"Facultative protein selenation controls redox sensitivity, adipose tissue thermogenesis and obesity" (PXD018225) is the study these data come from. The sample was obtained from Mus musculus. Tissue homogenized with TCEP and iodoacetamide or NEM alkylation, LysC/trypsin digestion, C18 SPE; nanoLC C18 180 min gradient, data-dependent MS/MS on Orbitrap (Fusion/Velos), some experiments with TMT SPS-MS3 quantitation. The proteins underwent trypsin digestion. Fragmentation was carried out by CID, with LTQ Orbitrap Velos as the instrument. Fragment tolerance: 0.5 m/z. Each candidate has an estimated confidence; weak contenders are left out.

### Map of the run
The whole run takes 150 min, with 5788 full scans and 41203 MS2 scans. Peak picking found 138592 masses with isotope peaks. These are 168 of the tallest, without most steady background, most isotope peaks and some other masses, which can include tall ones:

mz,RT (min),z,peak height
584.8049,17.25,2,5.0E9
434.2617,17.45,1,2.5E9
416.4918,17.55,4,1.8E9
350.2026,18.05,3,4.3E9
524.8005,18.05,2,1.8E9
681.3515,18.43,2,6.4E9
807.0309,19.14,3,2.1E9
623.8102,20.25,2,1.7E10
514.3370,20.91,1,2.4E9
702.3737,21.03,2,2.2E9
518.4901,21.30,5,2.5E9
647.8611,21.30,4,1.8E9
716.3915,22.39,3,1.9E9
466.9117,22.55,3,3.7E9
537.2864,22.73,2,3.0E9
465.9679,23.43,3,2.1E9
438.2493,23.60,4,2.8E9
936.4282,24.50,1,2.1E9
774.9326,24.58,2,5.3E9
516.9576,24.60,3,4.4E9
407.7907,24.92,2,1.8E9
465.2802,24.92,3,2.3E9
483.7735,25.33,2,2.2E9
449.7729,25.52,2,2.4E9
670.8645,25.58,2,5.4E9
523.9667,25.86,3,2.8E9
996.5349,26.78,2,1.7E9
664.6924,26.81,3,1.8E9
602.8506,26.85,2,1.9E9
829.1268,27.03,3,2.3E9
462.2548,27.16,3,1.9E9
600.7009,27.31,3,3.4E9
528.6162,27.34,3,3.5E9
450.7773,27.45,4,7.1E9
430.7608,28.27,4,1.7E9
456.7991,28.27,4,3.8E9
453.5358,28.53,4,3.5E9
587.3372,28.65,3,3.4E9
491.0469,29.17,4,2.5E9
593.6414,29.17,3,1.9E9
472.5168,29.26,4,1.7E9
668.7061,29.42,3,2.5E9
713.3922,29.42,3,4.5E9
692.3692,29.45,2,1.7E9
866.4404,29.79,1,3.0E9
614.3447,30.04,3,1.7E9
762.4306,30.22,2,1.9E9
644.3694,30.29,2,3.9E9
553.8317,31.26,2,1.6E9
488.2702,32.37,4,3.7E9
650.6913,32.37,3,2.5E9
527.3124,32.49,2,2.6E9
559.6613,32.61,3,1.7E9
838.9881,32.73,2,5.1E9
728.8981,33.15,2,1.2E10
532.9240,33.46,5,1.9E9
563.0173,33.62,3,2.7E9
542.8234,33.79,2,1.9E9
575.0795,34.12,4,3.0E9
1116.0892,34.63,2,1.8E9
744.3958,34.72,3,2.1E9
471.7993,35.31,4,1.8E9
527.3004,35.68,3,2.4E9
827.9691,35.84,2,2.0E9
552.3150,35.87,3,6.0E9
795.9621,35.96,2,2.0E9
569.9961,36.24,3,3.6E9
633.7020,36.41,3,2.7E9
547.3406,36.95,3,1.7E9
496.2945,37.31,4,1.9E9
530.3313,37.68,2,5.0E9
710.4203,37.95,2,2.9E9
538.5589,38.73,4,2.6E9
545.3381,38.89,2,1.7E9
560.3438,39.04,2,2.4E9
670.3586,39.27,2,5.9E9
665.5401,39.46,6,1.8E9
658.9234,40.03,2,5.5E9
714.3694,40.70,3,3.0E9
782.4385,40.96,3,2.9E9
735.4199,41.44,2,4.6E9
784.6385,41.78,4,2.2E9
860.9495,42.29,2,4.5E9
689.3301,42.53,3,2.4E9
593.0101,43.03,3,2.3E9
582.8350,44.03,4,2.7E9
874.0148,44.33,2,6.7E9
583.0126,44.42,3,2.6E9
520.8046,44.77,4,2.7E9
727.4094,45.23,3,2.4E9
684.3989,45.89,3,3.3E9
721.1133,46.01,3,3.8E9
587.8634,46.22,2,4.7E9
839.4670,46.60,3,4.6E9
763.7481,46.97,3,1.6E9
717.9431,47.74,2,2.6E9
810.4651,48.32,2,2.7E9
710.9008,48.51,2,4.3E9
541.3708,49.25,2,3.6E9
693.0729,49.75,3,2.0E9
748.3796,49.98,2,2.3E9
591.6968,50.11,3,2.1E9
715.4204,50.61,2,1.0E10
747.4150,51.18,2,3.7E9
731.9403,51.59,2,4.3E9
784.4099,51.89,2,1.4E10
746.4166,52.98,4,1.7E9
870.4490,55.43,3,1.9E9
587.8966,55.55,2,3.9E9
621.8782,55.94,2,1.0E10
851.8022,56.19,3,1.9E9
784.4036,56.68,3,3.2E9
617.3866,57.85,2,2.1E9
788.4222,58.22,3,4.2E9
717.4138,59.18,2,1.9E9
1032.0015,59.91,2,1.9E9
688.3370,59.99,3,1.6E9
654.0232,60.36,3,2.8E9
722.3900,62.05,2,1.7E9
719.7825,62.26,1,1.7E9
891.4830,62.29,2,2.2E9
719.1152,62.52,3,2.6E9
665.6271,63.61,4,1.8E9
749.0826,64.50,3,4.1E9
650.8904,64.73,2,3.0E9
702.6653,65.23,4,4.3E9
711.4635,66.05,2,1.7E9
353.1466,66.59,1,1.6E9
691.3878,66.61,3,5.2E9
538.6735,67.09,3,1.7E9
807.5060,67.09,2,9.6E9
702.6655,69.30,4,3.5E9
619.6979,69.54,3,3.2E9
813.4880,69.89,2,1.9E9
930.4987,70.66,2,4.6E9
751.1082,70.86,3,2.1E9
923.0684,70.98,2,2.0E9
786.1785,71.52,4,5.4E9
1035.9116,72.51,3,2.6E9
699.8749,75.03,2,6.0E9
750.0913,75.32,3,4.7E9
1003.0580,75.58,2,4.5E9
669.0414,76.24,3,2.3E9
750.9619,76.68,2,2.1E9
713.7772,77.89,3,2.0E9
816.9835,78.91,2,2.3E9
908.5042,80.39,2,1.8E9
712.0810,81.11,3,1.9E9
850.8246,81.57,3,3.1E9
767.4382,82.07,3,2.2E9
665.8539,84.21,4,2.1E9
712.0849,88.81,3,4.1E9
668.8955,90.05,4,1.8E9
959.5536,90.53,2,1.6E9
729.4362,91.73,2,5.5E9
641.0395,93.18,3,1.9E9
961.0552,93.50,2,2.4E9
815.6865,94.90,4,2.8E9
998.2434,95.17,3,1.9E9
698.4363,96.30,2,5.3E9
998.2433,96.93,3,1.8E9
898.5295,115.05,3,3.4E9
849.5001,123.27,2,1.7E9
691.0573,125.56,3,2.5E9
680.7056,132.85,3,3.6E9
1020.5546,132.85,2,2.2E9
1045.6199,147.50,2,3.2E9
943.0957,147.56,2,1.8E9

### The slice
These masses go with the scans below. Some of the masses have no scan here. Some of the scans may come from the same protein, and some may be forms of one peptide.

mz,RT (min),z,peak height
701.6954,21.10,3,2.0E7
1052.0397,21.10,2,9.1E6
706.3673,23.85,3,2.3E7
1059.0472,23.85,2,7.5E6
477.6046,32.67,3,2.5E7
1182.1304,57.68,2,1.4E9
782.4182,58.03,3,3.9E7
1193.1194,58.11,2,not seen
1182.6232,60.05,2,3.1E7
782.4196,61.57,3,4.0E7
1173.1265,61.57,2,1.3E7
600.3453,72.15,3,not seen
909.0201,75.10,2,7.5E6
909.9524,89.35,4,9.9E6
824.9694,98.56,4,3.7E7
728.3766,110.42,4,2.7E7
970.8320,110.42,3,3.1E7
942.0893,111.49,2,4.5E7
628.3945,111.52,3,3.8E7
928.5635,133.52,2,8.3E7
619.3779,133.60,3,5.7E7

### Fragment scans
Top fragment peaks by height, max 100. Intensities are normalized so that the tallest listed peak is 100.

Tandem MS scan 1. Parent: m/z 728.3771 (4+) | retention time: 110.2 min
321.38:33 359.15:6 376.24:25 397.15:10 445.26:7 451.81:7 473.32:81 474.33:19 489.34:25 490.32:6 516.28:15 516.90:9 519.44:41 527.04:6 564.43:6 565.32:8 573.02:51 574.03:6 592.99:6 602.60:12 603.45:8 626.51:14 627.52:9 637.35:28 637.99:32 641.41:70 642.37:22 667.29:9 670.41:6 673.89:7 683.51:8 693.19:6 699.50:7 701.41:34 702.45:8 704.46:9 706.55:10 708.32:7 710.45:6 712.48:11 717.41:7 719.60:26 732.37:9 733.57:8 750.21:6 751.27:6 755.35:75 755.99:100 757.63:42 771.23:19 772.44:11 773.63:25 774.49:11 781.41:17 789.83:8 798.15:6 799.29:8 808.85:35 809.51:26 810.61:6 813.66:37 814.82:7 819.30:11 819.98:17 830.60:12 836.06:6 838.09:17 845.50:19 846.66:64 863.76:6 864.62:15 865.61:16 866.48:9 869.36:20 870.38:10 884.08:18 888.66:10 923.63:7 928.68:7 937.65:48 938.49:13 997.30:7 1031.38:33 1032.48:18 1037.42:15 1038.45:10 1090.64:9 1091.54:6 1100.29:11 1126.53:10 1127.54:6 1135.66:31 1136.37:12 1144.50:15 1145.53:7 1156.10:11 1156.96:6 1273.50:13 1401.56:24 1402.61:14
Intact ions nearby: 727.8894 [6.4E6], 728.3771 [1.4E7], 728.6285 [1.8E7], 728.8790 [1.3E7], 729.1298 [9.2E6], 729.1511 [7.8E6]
Rank 1: [+229.1629]-EPFELGELEQPNGGFPC[+125.0477]APAPK[+229.1629] (confidence 99%)
Assignments:
  321.38 y4^2
  359.15 b1
  376.24 y1
  473.32 y2
  474.33 y2 M+1
  519.44 y7^2
  573.02 b8^2
  592.99 y8^2
  641.41 y4
  642.37 y4 M+1
  701.41 b10^2
  712.48 y5
  732.37 b4
  755.35 y12^2
  819.30 y13^2
  845.50 b5
  884.08 y14^2
  937.65 b15^2
  1031.38 b7
  1032.48 b7 M+1
  1037.42 y7
  1038.45 y7 M+1
  1100.29 b17^2
  1126.53 b8-H2O or b18-H2O^2
  1135.66 b18^2
  1144.50 b8
  1273.50 b9
  1401.56 b10
  1402.61 b10 M+1

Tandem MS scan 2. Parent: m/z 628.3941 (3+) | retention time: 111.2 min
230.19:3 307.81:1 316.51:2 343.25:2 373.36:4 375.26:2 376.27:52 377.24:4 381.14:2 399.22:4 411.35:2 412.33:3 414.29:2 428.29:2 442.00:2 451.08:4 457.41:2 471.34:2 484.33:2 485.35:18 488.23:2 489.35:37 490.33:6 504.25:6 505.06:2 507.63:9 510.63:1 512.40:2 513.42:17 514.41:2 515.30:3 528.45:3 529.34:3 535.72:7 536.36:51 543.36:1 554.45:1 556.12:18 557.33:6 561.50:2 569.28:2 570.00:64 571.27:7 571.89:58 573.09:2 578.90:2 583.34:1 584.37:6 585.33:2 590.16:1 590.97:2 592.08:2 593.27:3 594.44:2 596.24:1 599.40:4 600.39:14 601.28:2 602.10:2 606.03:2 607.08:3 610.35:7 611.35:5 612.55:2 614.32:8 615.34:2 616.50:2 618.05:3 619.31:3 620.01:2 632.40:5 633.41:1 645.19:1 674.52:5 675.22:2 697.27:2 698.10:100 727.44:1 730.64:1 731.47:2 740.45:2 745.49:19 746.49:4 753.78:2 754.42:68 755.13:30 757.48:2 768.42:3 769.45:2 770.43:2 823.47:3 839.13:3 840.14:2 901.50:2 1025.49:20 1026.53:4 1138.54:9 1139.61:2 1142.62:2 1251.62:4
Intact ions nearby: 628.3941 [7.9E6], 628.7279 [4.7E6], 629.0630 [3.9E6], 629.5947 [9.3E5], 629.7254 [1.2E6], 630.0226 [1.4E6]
Rank 1: [+229.1629]-LNVAPVSDIIE[+14.0157]IK[+229.1629] (confidence 90%)
Assignments:
  373.36 y4^2
  376.27 y1
  377.24 y1 M+1
  412.33 b6^2
  489.35 y2
  490.33 y2 M+1
  504.25 b8-H2O^2
  513.42 b8^2
  570.00 b9^2
  599.40 a4
  610.35 b4-NH3
  614.32 y3-H2O
  632.40 y3
  633.41 y3 M+1
  698.10 b11^2
  745.49 y4
  746.49 y4 M+1
  754.42 b12^2
  823.47 b6
  1025.49 b8
  1026.53 b8 M+1
  1138.54 b9
  1139.61 b9 M+1
  1251.62 b10

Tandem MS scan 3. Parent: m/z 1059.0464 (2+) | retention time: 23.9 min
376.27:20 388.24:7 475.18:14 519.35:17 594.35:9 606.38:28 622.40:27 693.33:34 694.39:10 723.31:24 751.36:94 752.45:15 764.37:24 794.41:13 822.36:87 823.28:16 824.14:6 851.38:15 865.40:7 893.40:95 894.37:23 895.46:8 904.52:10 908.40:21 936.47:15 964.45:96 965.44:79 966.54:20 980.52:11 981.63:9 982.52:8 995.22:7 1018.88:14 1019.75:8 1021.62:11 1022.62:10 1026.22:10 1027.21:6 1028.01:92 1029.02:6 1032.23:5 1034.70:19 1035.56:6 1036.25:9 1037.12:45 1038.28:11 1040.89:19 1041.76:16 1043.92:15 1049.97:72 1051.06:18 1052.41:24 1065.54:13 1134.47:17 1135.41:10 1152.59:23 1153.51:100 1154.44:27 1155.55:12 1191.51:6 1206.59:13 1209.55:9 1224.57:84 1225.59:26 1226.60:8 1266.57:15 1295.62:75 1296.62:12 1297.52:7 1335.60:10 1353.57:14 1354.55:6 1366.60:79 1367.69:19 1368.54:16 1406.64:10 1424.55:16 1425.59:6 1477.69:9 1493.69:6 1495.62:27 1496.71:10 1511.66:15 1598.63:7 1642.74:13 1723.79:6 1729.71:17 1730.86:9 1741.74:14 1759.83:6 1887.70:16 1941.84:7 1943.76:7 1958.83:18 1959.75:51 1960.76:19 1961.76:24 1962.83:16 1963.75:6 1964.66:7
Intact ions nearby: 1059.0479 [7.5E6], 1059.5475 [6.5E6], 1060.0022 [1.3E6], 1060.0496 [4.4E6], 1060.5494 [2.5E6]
Rank 1: [+229.1629]-GTSFEAAATSGGSASSE[+14.0157]K[+229.1629] (confidence 90%)
Assignments:
  376.27 y1
  388.24 b2
  475.18 b3
  519.35 y2
  594.35 a4
  606.38 y3
  622.40 b4
  693.33 y4
  694.39 y4 M+1
  723.31 a5
  751.36 b5
  752.45 b5 M+1
  764.37 y5
  794.41 a6
  822.36 b6
  823.28 b6 M+1
  851.38 y6
  893.40 b7
  894.37 b7 M+1
  908.40 y7
  936.47 a8
  964.45 b8
  1049.97 prec-H2O^2
  1052.41 y9
  1065.54 b9
  1134.47 b10-H2O
  1135.41 b10-H2O M+1
  1152.59 b10
  1153.51 y10
  1154.44 y10 M+1
  1191.51 b11-H2O
  1206.59 y11-H2O
  1209.55 b11
  1224.57 y11
  1225.59 y11 M+1
  1266.57 b12
  1295.62 y12
  1296.62 y12 M+1
  1335.60 b13-H2O
  1353.57 b13
  1354.55 b13 M+1
  1366.60 y13
  1367.69 y13 M+1
  1406.64 b14-H2O
  1424.55 b14
  1425.59 b14 M+1
  1477.69 y14-H2O
  1493.69 b15-H2O
  1495.62 y14
  1496.71 y14 M+1
  1511.66 b15
  1598.63 b16
  1642.74 y15
  1723.79 b17-H2O
  1729.71 y16
  1730.86 y16 M+1
  1741.74 b17

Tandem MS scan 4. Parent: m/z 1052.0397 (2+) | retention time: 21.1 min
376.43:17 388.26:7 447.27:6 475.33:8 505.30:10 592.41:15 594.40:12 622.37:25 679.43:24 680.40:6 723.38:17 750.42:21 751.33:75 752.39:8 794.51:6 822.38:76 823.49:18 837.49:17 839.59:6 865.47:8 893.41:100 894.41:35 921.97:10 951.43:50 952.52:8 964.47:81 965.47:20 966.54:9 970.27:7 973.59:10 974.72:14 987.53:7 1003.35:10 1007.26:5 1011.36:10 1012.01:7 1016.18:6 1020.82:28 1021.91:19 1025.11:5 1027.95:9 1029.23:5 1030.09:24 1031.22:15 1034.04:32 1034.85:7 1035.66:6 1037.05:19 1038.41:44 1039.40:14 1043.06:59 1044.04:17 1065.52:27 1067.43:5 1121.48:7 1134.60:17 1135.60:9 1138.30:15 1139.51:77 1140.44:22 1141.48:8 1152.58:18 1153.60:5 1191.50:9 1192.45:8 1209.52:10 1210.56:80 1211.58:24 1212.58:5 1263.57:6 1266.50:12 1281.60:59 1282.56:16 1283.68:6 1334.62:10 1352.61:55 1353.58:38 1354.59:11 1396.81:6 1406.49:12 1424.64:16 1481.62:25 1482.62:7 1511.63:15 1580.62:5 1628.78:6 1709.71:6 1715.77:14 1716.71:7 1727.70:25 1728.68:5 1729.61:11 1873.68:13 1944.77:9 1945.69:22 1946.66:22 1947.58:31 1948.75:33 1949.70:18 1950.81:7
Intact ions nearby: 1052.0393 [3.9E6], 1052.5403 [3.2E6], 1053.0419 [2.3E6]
Compared with scan 3, the neutral mass is about 14.01 Da lighter. Shared peaks include scan 3's b7, b8, b9, b10, b11, b12, b14 and b15. Moved by the same mass: scan 3's b17 to 1727.70, y2 to 505.30, y3 to 592.41, y4 to 679.43, y5 to 750.42.
Rank 1: [+229.1629]-GTSFEAAATSGGSASSEK[+229.1629] (confidence 99%)
Assignments:
  388.26 b2
  447.27 a3
  475.33 b3
  505.30 y2
  592.41 y3
  622.37 b4
  679.43 y4
  680.40 y4 M+1
  723.38 a5
  750.42 y5
  751.33 b5
  752.39 b5 M+1
  794.51 a6
  822.38 b6
  823.49 b6 M+1
  837.49 y6
  865.47 a7
  893.41 b7
  951.43 y8
  952.52 y8 M+1
  964.47 b8
  965.47 b8 M+1
  1038.41 y9
  1039.40 y9 M+1
  1043.06 prec-H2O^2
  1065.52 b9
  1121.48 y10-H2O
  1134.60 b10-H2O
  1135.60 b10-H2O M+1
  1139.51 y10
  1140.44 y10 M+1
  1152.58 b10
  1153.60 b10 M+1
  1191.50 b11-H2O
  1192.45 b11-H2O M+1
  1209.52 b11
  1210.56 y11
  1211.58 y11 M+1
  1263.57 y12-H2O
  1266.50 b12
  1281.60 y12
  1282.56 y12 M+1
  1334.62 y13-H2O
  1352.61 y13
  1424.64 b14
  1481.62 y14
  1482.62 y14 M+1
  1511.63 b15
  1580.62 b16-H2O
  1628.78 y15
  1709.71 b17-H2O
  1715.77 y16
  1716.71 y16 M+1
  1727.70 b17
  1728.68 b17 M+1

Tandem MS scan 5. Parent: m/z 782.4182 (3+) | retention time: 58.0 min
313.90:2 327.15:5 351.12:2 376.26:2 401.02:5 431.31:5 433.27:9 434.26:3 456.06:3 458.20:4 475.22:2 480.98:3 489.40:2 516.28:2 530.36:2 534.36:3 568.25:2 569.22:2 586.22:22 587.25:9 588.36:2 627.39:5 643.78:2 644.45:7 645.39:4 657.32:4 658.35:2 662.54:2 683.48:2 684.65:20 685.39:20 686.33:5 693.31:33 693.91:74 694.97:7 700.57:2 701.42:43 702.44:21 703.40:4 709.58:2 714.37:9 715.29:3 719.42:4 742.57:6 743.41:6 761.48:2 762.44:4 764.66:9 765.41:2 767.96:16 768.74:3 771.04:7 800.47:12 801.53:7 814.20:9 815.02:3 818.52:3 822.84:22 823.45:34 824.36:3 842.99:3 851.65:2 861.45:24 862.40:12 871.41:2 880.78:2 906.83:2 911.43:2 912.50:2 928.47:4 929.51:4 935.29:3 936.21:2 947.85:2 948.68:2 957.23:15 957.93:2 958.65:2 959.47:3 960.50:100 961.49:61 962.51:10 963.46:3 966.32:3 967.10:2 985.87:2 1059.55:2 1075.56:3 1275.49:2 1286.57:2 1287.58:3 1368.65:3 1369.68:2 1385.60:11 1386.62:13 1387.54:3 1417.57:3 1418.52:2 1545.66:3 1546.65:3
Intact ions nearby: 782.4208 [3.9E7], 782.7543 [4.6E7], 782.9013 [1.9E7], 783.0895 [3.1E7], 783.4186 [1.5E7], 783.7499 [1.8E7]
Rank 1: unknown

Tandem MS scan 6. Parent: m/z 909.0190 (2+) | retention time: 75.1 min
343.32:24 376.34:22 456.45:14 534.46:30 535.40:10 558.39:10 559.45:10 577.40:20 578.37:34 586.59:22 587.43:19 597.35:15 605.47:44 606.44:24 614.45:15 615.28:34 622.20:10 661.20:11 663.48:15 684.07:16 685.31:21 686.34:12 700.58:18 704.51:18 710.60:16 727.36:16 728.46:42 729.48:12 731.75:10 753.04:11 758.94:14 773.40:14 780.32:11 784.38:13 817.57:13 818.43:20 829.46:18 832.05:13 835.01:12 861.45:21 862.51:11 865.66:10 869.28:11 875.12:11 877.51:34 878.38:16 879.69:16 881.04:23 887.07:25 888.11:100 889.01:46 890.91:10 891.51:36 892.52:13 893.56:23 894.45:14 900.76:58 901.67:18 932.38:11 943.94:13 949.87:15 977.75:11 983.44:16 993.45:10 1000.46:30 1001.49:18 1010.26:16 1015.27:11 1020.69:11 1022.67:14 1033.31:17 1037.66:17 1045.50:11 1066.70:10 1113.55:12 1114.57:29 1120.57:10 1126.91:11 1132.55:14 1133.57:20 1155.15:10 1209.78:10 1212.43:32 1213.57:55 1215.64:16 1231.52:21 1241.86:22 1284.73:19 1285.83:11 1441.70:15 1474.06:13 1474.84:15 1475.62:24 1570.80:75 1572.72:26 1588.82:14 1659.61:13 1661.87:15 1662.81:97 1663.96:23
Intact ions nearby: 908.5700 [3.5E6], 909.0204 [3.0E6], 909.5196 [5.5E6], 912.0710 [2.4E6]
Rank 1: [+229.1629]-LGGEVSC[+125.0477]LVAGTK[+229.1629] (confidence 99%)
Assignments:
  343.32 b1
  376.34 y1
  534.46 y3
  535.40 y3 M+1
  558.39 a4
  605.47 y4
  704.51 y5
  817.57 y6
  1000.46 b7
  1001.49 b7 M+1
  1045.50 y7
  1113.55 b8
  1132.55 y8
  1474.84 y12

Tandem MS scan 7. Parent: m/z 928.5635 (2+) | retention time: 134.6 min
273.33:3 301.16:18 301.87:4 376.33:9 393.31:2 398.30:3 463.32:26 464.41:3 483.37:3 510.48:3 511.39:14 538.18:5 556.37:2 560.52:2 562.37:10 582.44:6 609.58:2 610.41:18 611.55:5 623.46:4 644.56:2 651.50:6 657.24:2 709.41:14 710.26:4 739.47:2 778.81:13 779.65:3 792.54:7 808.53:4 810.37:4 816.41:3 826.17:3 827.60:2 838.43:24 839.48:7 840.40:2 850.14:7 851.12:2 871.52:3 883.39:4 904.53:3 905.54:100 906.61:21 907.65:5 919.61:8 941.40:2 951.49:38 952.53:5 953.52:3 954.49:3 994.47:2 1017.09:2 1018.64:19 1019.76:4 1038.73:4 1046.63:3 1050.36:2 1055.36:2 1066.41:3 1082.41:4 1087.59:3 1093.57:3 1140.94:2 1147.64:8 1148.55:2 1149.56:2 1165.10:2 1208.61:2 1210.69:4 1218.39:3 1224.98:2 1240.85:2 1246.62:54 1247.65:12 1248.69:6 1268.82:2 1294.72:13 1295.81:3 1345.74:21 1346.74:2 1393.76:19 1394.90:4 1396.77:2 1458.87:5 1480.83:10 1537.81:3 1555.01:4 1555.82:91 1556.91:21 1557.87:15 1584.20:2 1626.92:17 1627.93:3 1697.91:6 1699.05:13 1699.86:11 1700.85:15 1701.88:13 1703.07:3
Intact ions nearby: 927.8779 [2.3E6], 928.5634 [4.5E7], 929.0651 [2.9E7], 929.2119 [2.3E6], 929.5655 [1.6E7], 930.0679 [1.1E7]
Rank 1: [+229.1629]-APLVC[+125.0477]LPVFVSK[+229.1629] (confidence 99%)
Assignments:
  301.16 b1
  376.33 y1
  398.30 b2
  463.32 y2
  464.41 y2 M+1
  483.37 a3
  511.39 b3
  562.37 y3
  582.44 a4
  610.41 b4
  611.55 b4 M+1
  709.41 y4
  710.26 y4 M+1
  778.81 y11^2
  808.53 y5
  810.37 a5
  838.43 b5
  839.48 b5 M+1
  905.54 y6
  906.61 y6 M+1
  919.61 prec-H2O^2
  951.49 b6
  952.53 b6 M+1
  1018.64 y7
  1019.76 y7 M+1
  1147.64 b8
  1148.55 b8 M+1
  1246.62 y8
  1247.65 y8 M+1
  1294.72 b9
  1295.81 b9 M+1
  1345.74 y9
  1346.74 y9 M+1
  1393.76 b10
  1394.90 b10 M+1
  1458.87 y10
  1480.83 b11
  1537.81 y11-H2O
  1555.82 y11
  1556.91 y11 M+1

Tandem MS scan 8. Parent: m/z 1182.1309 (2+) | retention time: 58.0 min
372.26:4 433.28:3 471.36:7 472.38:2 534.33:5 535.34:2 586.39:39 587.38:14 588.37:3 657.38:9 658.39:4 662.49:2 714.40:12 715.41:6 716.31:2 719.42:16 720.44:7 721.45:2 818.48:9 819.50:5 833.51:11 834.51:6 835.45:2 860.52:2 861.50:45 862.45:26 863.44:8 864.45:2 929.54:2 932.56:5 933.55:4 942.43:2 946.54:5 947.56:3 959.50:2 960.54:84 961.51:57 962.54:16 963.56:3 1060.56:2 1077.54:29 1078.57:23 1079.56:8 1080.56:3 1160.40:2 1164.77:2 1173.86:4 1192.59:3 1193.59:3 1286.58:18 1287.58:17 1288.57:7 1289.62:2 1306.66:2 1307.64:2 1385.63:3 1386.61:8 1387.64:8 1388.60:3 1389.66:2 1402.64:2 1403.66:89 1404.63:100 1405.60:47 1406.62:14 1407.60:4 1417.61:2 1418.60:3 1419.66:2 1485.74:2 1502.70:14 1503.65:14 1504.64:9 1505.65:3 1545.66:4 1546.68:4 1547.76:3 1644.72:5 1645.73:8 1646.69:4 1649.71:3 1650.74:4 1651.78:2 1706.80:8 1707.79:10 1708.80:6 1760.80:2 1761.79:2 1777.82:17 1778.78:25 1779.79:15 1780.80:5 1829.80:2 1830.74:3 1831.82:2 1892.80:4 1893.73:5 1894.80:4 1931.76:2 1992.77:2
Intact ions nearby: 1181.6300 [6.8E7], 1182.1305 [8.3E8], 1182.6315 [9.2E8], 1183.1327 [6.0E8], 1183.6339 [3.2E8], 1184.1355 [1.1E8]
Rank 1: [+229.1629]-AAVDAGFVPNDMQVGQTGK[+229.1629] (confidence 99%)
Assignments:
  372.26 b2
  433.28 y2
  471.36 b3
  472.38 b3 M+1
  534.33 y3
  535.34 y3 M+1
  586.39 b4
  587.38 b4 M+1
  657.38 b5
  658.39 b5 M+1
  662.49 y4
  714.40 b6
  715.41 b6 M+1
  719.42 y5
  720.44 y5 M+1
  818.48 y6
  819.50 y6 M+1
  833.51 a7
  861.50 b7
  862.45 b7 M+1
  929.54 y7-NH3
  932.56 a8
  946.54 y7
  947.56 y7 M+1
  960.54 b8
  961.51 b8 M+1
  1060.56 y8-NH3
  1077.54 y8
  1078.57 y8 M+1
  1192.59 y9
  1286.58 b11
  1287.58 b11 M+1
  1385.63 y11-H2O
  1386.61 y11-NH3
  1387.64 y11-NH3 M+1
  1403.66 y11
  1417.61 b12
  1502.70 y12
  1503.65 y12 M+1
  1545.66 b13
  1546.68 b13 M+1
  1644.72 b14
  1649.71 y13
  1706.80 y14
  1760.80 y15-NH3
  1761.79 y15-NH3 M+1
  1777.82 y15
  1892.80 y16

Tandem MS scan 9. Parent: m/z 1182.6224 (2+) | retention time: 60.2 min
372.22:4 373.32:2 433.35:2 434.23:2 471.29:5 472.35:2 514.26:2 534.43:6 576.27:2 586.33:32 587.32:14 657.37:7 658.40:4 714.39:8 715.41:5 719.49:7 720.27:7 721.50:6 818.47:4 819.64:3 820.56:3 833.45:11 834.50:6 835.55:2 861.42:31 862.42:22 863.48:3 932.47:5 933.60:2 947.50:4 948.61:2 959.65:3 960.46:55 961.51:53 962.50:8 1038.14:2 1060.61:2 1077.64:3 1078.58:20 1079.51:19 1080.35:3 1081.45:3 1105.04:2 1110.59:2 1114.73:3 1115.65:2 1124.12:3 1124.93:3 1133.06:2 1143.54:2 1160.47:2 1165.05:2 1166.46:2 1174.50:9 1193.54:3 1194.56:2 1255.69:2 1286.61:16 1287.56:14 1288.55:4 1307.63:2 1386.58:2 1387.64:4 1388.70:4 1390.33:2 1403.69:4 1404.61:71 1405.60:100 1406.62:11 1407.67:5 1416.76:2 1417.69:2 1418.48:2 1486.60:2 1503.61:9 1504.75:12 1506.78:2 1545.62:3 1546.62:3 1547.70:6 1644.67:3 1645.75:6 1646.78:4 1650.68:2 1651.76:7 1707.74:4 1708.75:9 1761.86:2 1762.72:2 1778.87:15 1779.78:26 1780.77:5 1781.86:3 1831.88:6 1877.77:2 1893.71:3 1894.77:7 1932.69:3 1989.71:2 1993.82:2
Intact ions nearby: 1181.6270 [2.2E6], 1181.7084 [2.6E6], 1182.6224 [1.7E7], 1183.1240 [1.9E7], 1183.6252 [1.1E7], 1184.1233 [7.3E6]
Against scan 8, the neutral mass is about 0.98 Da heavier. Recurring here: that scan's b6, b7, b8, b11, y2, y3, y5 and y6.
Rank 1: [+229.1629]-AAVDAGFVPNDMQ[+0.9840]VGQTGK[+229.1629] (confidence 85%) or [+229.1629]-AAVDAGFVPNDMQVGQ[+0.9840]TGK[+229.1629] (confidence 15%)
Too few site-determining ions to place the modification firmly.
Assignments under the best match:
  372.22 b2
  433.35 y2
  471.29 b3
  472.35 b3 M+1
  534.43 y3
  586.33 b4
  587.32 b4 M+1
  657.37 b5
  714.39 b6
  715.41 b6 M+1
  719.49 y5
  818.47 y6
  833.45 a7
  861.42 b7
  862.42 b7 M+1
  932.47 a8
  947.50 y7
  948.61 y7 M+1
  960.46 b8
  1078.58 y8
  1174.50 prec-NH3^2
  1193.54 y9
  1194.56 y9 M+1
  1286.61 b11
  1287.56 b11 M+1
  1387.64 y11-NH3
  1404.61 y11
  1503.61 y12
  1645.75 b14
  1646.78 b14 M+1
  1707.74 y14
  1761.86 y15-NH3
  1762.72 y15-NH3 M+1
  1778.87 y15

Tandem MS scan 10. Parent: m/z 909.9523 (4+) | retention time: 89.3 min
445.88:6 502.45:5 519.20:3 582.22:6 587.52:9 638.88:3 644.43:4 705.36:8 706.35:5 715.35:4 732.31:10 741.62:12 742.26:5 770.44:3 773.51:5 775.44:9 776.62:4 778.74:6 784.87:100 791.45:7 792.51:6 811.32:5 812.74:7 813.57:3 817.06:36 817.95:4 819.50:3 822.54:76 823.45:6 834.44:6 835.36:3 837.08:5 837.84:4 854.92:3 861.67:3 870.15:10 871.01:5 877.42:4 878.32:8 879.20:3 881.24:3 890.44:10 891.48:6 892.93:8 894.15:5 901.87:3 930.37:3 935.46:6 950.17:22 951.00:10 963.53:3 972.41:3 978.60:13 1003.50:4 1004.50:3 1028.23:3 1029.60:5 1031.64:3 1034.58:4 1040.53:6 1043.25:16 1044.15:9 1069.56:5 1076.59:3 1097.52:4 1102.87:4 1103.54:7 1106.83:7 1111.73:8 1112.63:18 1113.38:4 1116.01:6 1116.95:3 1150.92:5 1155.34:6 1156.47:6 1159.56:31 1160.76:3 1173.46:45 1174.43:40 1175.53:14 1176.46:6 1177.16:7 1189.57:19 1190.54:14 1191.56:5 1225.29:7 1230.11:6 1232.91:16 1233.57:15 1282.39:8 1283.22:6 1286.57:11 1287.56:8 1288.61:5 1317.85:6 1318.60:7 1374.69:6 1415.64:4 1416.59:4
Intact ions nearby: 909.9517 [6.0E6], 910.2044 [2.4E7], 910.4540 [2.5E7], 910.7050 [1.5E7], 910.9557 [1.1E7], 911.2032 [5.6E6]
Rank 1: [+229.1629]-TPESFVLADMPVRPEWHELPNQEWSEQR (confidence 99%)
Assignments:
  519.20 y4
  587.52 y9^2
  705.36 y5
  741.62 b17^3
  784.87 b18^3
  791.45 b5
  817.06 y19^3
  822.54 b19^3
  834.44 y6
  835.36 y6 M+1
  870.15 y13^2
  890.44 b6
  891.48 b6 M+1
  950.17 b15^2
  1003.50 b7
  1004.50 b7 M+1
  1043.25 b16^2
  1173.46 y9
  1174.43 y9 M+1
  1189.57 b9
  1190.54 b9 M+1
  1232.91 b19^2
  1286.57 y10
  1287.56 y10 M+1
  1415.64 y11
  1416.59 y11 M+1

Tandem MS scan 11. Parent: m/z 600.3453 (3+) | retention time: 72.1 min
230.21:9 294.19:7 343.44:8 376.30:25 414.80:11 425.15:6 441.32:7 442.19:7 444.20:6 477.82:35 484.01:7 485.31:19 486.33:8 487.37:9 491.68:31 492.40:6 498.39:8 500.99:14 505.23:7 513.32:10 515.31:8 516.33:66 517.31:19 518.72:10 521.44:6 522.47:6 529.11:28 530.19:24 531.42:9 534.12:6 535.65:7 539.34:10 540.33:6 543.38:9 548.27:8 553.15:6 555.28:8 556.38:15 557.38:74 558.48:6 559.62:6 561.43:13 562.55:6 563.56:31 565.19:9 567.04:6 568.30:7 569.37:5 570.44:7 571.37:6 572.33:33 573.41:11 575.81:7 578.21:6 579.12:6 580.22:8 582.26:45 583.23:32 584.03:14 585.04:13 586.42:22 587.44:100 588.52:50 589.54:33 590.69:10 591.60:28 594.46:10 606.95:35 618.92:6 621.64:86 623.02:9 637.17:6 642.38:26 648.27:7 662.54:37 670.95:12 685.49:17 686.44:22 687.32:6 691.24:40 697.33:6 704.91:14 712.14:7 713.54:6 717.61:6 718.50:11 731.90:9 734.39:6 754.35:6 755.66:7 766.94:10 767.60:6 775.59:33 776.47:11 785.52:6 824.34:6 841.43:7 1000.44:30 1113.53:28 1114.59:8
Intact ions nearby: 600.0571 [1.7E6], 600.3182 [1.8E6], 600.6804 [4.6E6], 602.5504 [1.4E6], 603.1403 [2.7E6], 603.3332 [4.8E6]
Rank 1: unidentified

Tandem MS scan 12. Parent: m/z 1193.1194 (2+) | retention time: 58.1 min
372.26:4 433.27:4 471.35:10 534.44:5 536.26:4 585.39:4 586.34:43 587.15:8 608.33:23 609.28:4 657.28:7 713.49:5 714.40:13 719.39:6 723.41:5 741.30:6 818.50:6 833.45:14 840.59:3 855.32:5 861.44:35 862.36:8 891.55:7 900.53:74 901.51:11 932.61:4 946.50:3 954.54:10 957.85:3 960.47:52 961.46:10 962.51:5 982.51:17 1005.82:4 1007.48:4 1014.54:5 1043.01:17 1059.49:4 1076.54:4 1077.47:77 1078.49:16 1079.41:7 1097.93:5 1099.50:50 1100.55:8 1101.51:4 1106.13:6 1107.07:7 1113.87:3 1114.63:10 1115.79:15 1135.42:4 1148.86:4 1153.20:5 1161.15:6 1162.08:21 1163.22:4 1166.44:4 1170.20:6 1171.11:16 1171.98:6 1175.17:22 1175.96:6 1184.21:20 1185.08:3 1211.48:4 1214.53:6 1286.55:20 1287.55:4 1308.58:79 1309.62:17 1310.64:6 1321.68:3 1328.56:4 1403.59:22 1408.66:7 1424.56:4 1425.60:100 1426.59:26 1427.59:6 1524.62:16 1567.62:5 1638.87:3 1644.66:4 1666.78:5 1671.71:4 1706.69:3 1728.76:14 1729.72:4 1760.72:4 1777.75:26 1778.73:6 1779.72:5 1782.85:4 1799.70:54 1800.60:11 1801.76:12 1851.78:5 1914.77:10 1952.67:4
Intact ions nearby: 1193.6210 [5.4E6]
Relative to scan 8, the neutral mass is about 21.98 Da heavier. The peaks in common include scan 8's b6, b7, b8, y2, y5, y6, y7 and y8. Moved by the same mass: scan 8's b11 to 1308.58, b13 to 1567.62, b14 to 1666.78, y9 to 1214.53, y11 to 1425.60.
Rank 1: [+229.1629]-AAVDAGFVPNDMQVGQTGK[+229.1629] with a sodium ion in place of a proton (+21.982 Da) (unlocalised) (confidence 90%)
Assignments:
  372.26 b2
  433.27 y2
  471.35 b3
  586.34 b4
  587.15 b4 M+1
  657.28 b5
  714.40 b6
  719.39 y5
  818.50 y6
  833.45 a7
  861.44 b7
  862.36 b7 M+1
  900.53 y15^2
  932.61 a8
  946.50 y7
  957.85 y16^2
  960.47 b8
  961.46 b8 M+1
  1007.48 y17^2
  1043.01 y18^2
  1059.49 y8-H2O
  1077.47 y8
  1078.49 y8 M+1
  1184.21 prec-H2O^2
  1214.53 y9
  1308.58 b11
  1309.62 b11 M+1
  1328.56 y10
  1408.66 y11-NH3
  1425.60 y11
  1426.59 y11 M+1
  1524.62 y12
  1567.62 b13
  1666.78 b14
  1671.71 y13
  1706.69 b15-NH3
  1728.76 y14
  1729.72 y14 M+1
  1782.85 y15-NH3
  1799.70 y15
  1800.60 y15 M+1
  1851.78 b16
  1914.77 y16

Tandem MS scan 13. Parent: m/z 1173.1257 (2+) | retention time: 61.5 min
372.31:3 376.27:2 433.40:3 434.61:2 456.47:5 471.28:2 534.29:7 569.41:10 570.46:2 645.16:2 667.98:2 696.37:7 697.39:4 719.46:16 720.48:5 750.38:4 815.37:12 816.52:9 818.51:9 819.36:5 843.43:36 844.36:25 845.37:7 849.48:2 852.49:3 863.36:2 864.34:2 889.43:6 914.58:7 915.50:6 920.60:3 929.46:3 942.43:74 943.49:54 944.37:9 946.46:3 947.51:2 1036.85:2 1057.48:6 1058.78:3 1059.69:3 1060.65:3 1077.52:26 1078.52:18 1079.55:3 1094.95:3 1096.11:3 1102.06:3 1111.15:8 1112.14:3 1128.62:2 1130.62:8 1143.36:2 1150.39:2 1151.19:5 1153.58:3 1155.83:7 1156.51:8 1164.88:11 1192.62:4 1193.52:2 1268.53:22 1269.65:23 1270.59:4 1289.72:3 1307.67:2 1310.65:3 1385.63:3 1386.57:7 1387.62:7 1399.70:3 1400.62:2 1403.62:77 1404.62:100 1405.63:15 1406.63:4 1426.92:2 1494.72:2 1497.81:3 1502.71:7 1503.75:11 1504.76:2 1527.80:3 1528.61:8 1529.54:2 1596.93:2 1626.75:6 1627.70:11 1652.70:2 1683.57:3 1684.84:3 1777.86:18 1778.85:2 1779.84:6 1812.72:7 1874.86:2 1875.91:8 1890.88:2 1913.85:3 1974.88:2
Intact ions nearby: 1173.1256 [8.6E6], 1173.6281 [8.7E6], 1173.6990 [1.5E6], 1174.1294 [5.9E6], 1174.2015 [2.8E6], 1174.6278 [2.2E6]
Against scan 8, this peptide measures about 18.01 Da lighter. Recurring here: that scan's y5, y6, y7, y8, y9, y11, y12 and y15. Shifted by that mass: scan 8's b6 to 696.37, b7 to 843.43, b8 to 942.43, b11 to 1268.53, b12 to 1399.70.
Rank 1: [+229.1629]-AAVD[-18.0106]AGFVPNDMQVGQTGK[+229.1629] (confidence 90%)
Assignments:
  372.31 b2
  376.27 y1
  471.28 b3
  534.29 y3
  696.37 b6
  719.46 y5
  720.48 y5 M+1
  815.37 a7
  818.51 y6
  819.36 y6 M+1
  843.43 b7
  889.43 y15^2
  929.46 y7-NH3
  942.43 b8
  943.49 b8 M+1
  946.46 y7
  1077.52 y8
  1078.52 y8 M+1
  1153.58 b10
  1164.88 prec-NH3^2
  1192.62 y9
  1193.52 y9 M+1
  1268.53 b11
  1385.63 y11-H2O
  1386.57 y11-NH3
  1387.62 y11-NH3 M+1
  1399.70 b12
  1400.62 b12 M+1
  1403.62 y11
  1502.71 y12
  1527.80 b13
  1626.75 b14
  1777.86 y15
  1778.85 y15 M+1
  1874.86 y16

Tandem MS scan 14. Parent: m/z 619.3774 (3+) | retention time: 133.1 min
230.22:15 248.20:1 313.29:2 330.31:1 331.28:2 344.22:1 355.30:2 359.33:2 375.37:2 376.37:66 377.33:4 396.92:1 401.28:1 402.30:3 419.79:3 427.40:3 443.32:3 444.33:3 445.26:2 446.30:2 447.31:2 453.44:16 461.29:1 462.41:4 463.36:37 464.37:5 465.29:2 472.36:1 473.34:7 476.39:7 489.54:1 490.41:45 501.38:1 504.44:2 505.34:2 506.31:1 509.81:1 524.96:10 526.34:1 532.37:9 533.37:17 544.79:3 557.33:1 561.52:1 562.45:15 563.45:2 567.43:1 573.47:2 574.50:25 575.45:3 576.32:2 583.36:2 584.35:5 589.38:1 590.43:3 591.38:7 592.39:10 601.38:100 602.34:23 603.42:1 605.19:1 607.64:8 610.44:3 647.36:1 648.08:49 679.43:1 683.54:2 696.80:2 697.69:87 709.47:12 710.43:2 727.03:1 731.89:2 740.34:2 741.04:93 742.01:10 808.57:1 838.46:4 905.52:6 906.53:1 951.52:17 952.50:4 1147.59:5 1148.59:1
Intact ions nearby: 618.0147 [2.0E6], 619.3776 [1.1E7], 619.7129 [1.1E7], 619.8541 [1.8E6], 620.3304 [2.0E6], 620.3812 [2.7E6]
Same neutral mass as scan 7, in a different charge state, but 2 min earlier. Recurring here: that scan's b5, b6, b8, y1, y2, y3, y4 and y6.
Rank 1: [+229.1629]-APLVC[+125.0477]LPVFVSK[+229.1629] (confidence 99%)
Assignments:
  376.37 y1
  377.33 y1 M+1
  444.33 y6-H2O^2
  446.30 y2-NH3
  453.44 y6^2
  463.36 y2
  464.37 y2 M+1
  476.39 b6^2
  524.96 b7^2
  562.45 y3
  563.45 y3 M+1
  574.50 b8^2
  592.39 b4-H2O
  610.44 b4
  648.08 b9^2
  697.69 b10^2
  709.47 y4
  710.43 y4 M+1
  741.04 b11^2
  838.46 b5
  905.52 y6
  906.53 y6 M+1
  951.52 b6
  952.50 b6 M+1
  1147.59 b8
  1148.59 b8 M+1

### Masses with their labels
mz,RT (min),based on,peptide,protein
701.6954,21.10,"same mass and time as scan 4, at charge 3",[+229.1629]-GTSFEAAATSGGSASSEK[+229.1629],Etfa
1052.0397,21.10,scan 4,[+229.1629]-GTSFEAAATSGGSASSEK[+229.1629],Etfa
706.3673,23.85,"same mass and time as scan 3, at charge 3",[+229.1629]-GTSFEAAATSGGSASSE[+14.0157]K[+229.1629],Etfa
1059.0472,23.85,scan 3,[+229.1629]-GTSFEAAATSGGSASSE[+14.0157]K[+229.1629],Etfa
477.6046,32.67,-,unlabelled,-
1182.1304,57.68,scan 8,[+229.1629]-AAVDAGFVPNDMQVGQTGK[+229.1629],Etfa
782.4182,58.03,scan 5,unlabelled,-
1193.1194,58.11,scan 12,"[+229.1629]-AAVDAGFVPNDMQVGQTGK[+229.1629] plus a sodium ion in place of a proton (+21.982 Da), site not determined",Etfa
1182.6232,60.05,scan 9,[+229.1629]-AAVDAGFVPNDMQ[+0.9840]VGQTGK[+229.1629] (site uncertain),Etfa
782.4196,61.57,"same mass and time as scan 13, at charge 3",[+229.1629]-AAVD[-18.0106]AGFVPNDMQVGQTGK[+229.1629],Etfa
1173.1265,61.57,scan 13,[+229.1629]-AAVD[-18.0106]AGFVPNDMQVGQTGK[+229.1629],Etfa
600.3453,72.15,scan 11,unlabelled,-
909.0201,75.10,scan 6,[+229.1629]-LGGEVSC[+125.0477]LVAGTK[+229.1629],Etfa
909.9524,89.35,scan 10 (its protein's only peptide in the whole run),[+229.1629]-TPESFVLADMPVRPEWHELPNQEWSEQR,Ptpn12 (rests on one peptide)
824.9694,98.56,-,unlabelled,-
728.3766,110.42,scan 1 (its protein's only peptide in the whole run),[+229.1629]-EPFELGELEQPNGGFPC[+125.0477]APAPK[+229.1629],Sh3gl1 (rests on one peptide)
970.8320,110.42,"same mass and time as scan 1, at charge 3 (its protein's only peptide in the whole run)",[+229.1629]-EPFELGELEQPNGGFPC[+125.0477]APAPK[+229.1629],Sh3gl1 (rests on one peptide)
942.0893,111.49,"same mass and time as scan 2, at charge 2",[+229.1629]-LNVAPVSDIIE[+14.0157]IK[+229.1629],Etfa
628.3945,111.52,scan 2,[+229.1629]-LNVAPVSDIIE[+14.0157]IK[+229.1629],Etfa
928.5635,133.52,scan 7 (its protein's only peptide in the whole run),[+229.1629]-APLVC[+125.0477]LPVFVSK[+229.1629],Ester hydrolase C11orf54 homolog (Q91V76) (rests on one peptide)
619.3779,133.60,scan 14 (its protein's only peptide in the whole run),[+229.1629]-APLVC[+125.0477]LPVFVSK[+229.1629],Ester hydrolase C11orf54 homolog (Q91V76) (rests on one peptide)

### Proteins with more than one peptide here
- Scans 2, 3, 4, 6, 8, 9, 12 and 13: 4 peptides of Electron transfer flavoprotein subunit alpha, mitochondrial (Etfa, Q99LC5). These scans cover residues 47-59, 127-139, 170-187 and 250-268 of its 333 residues.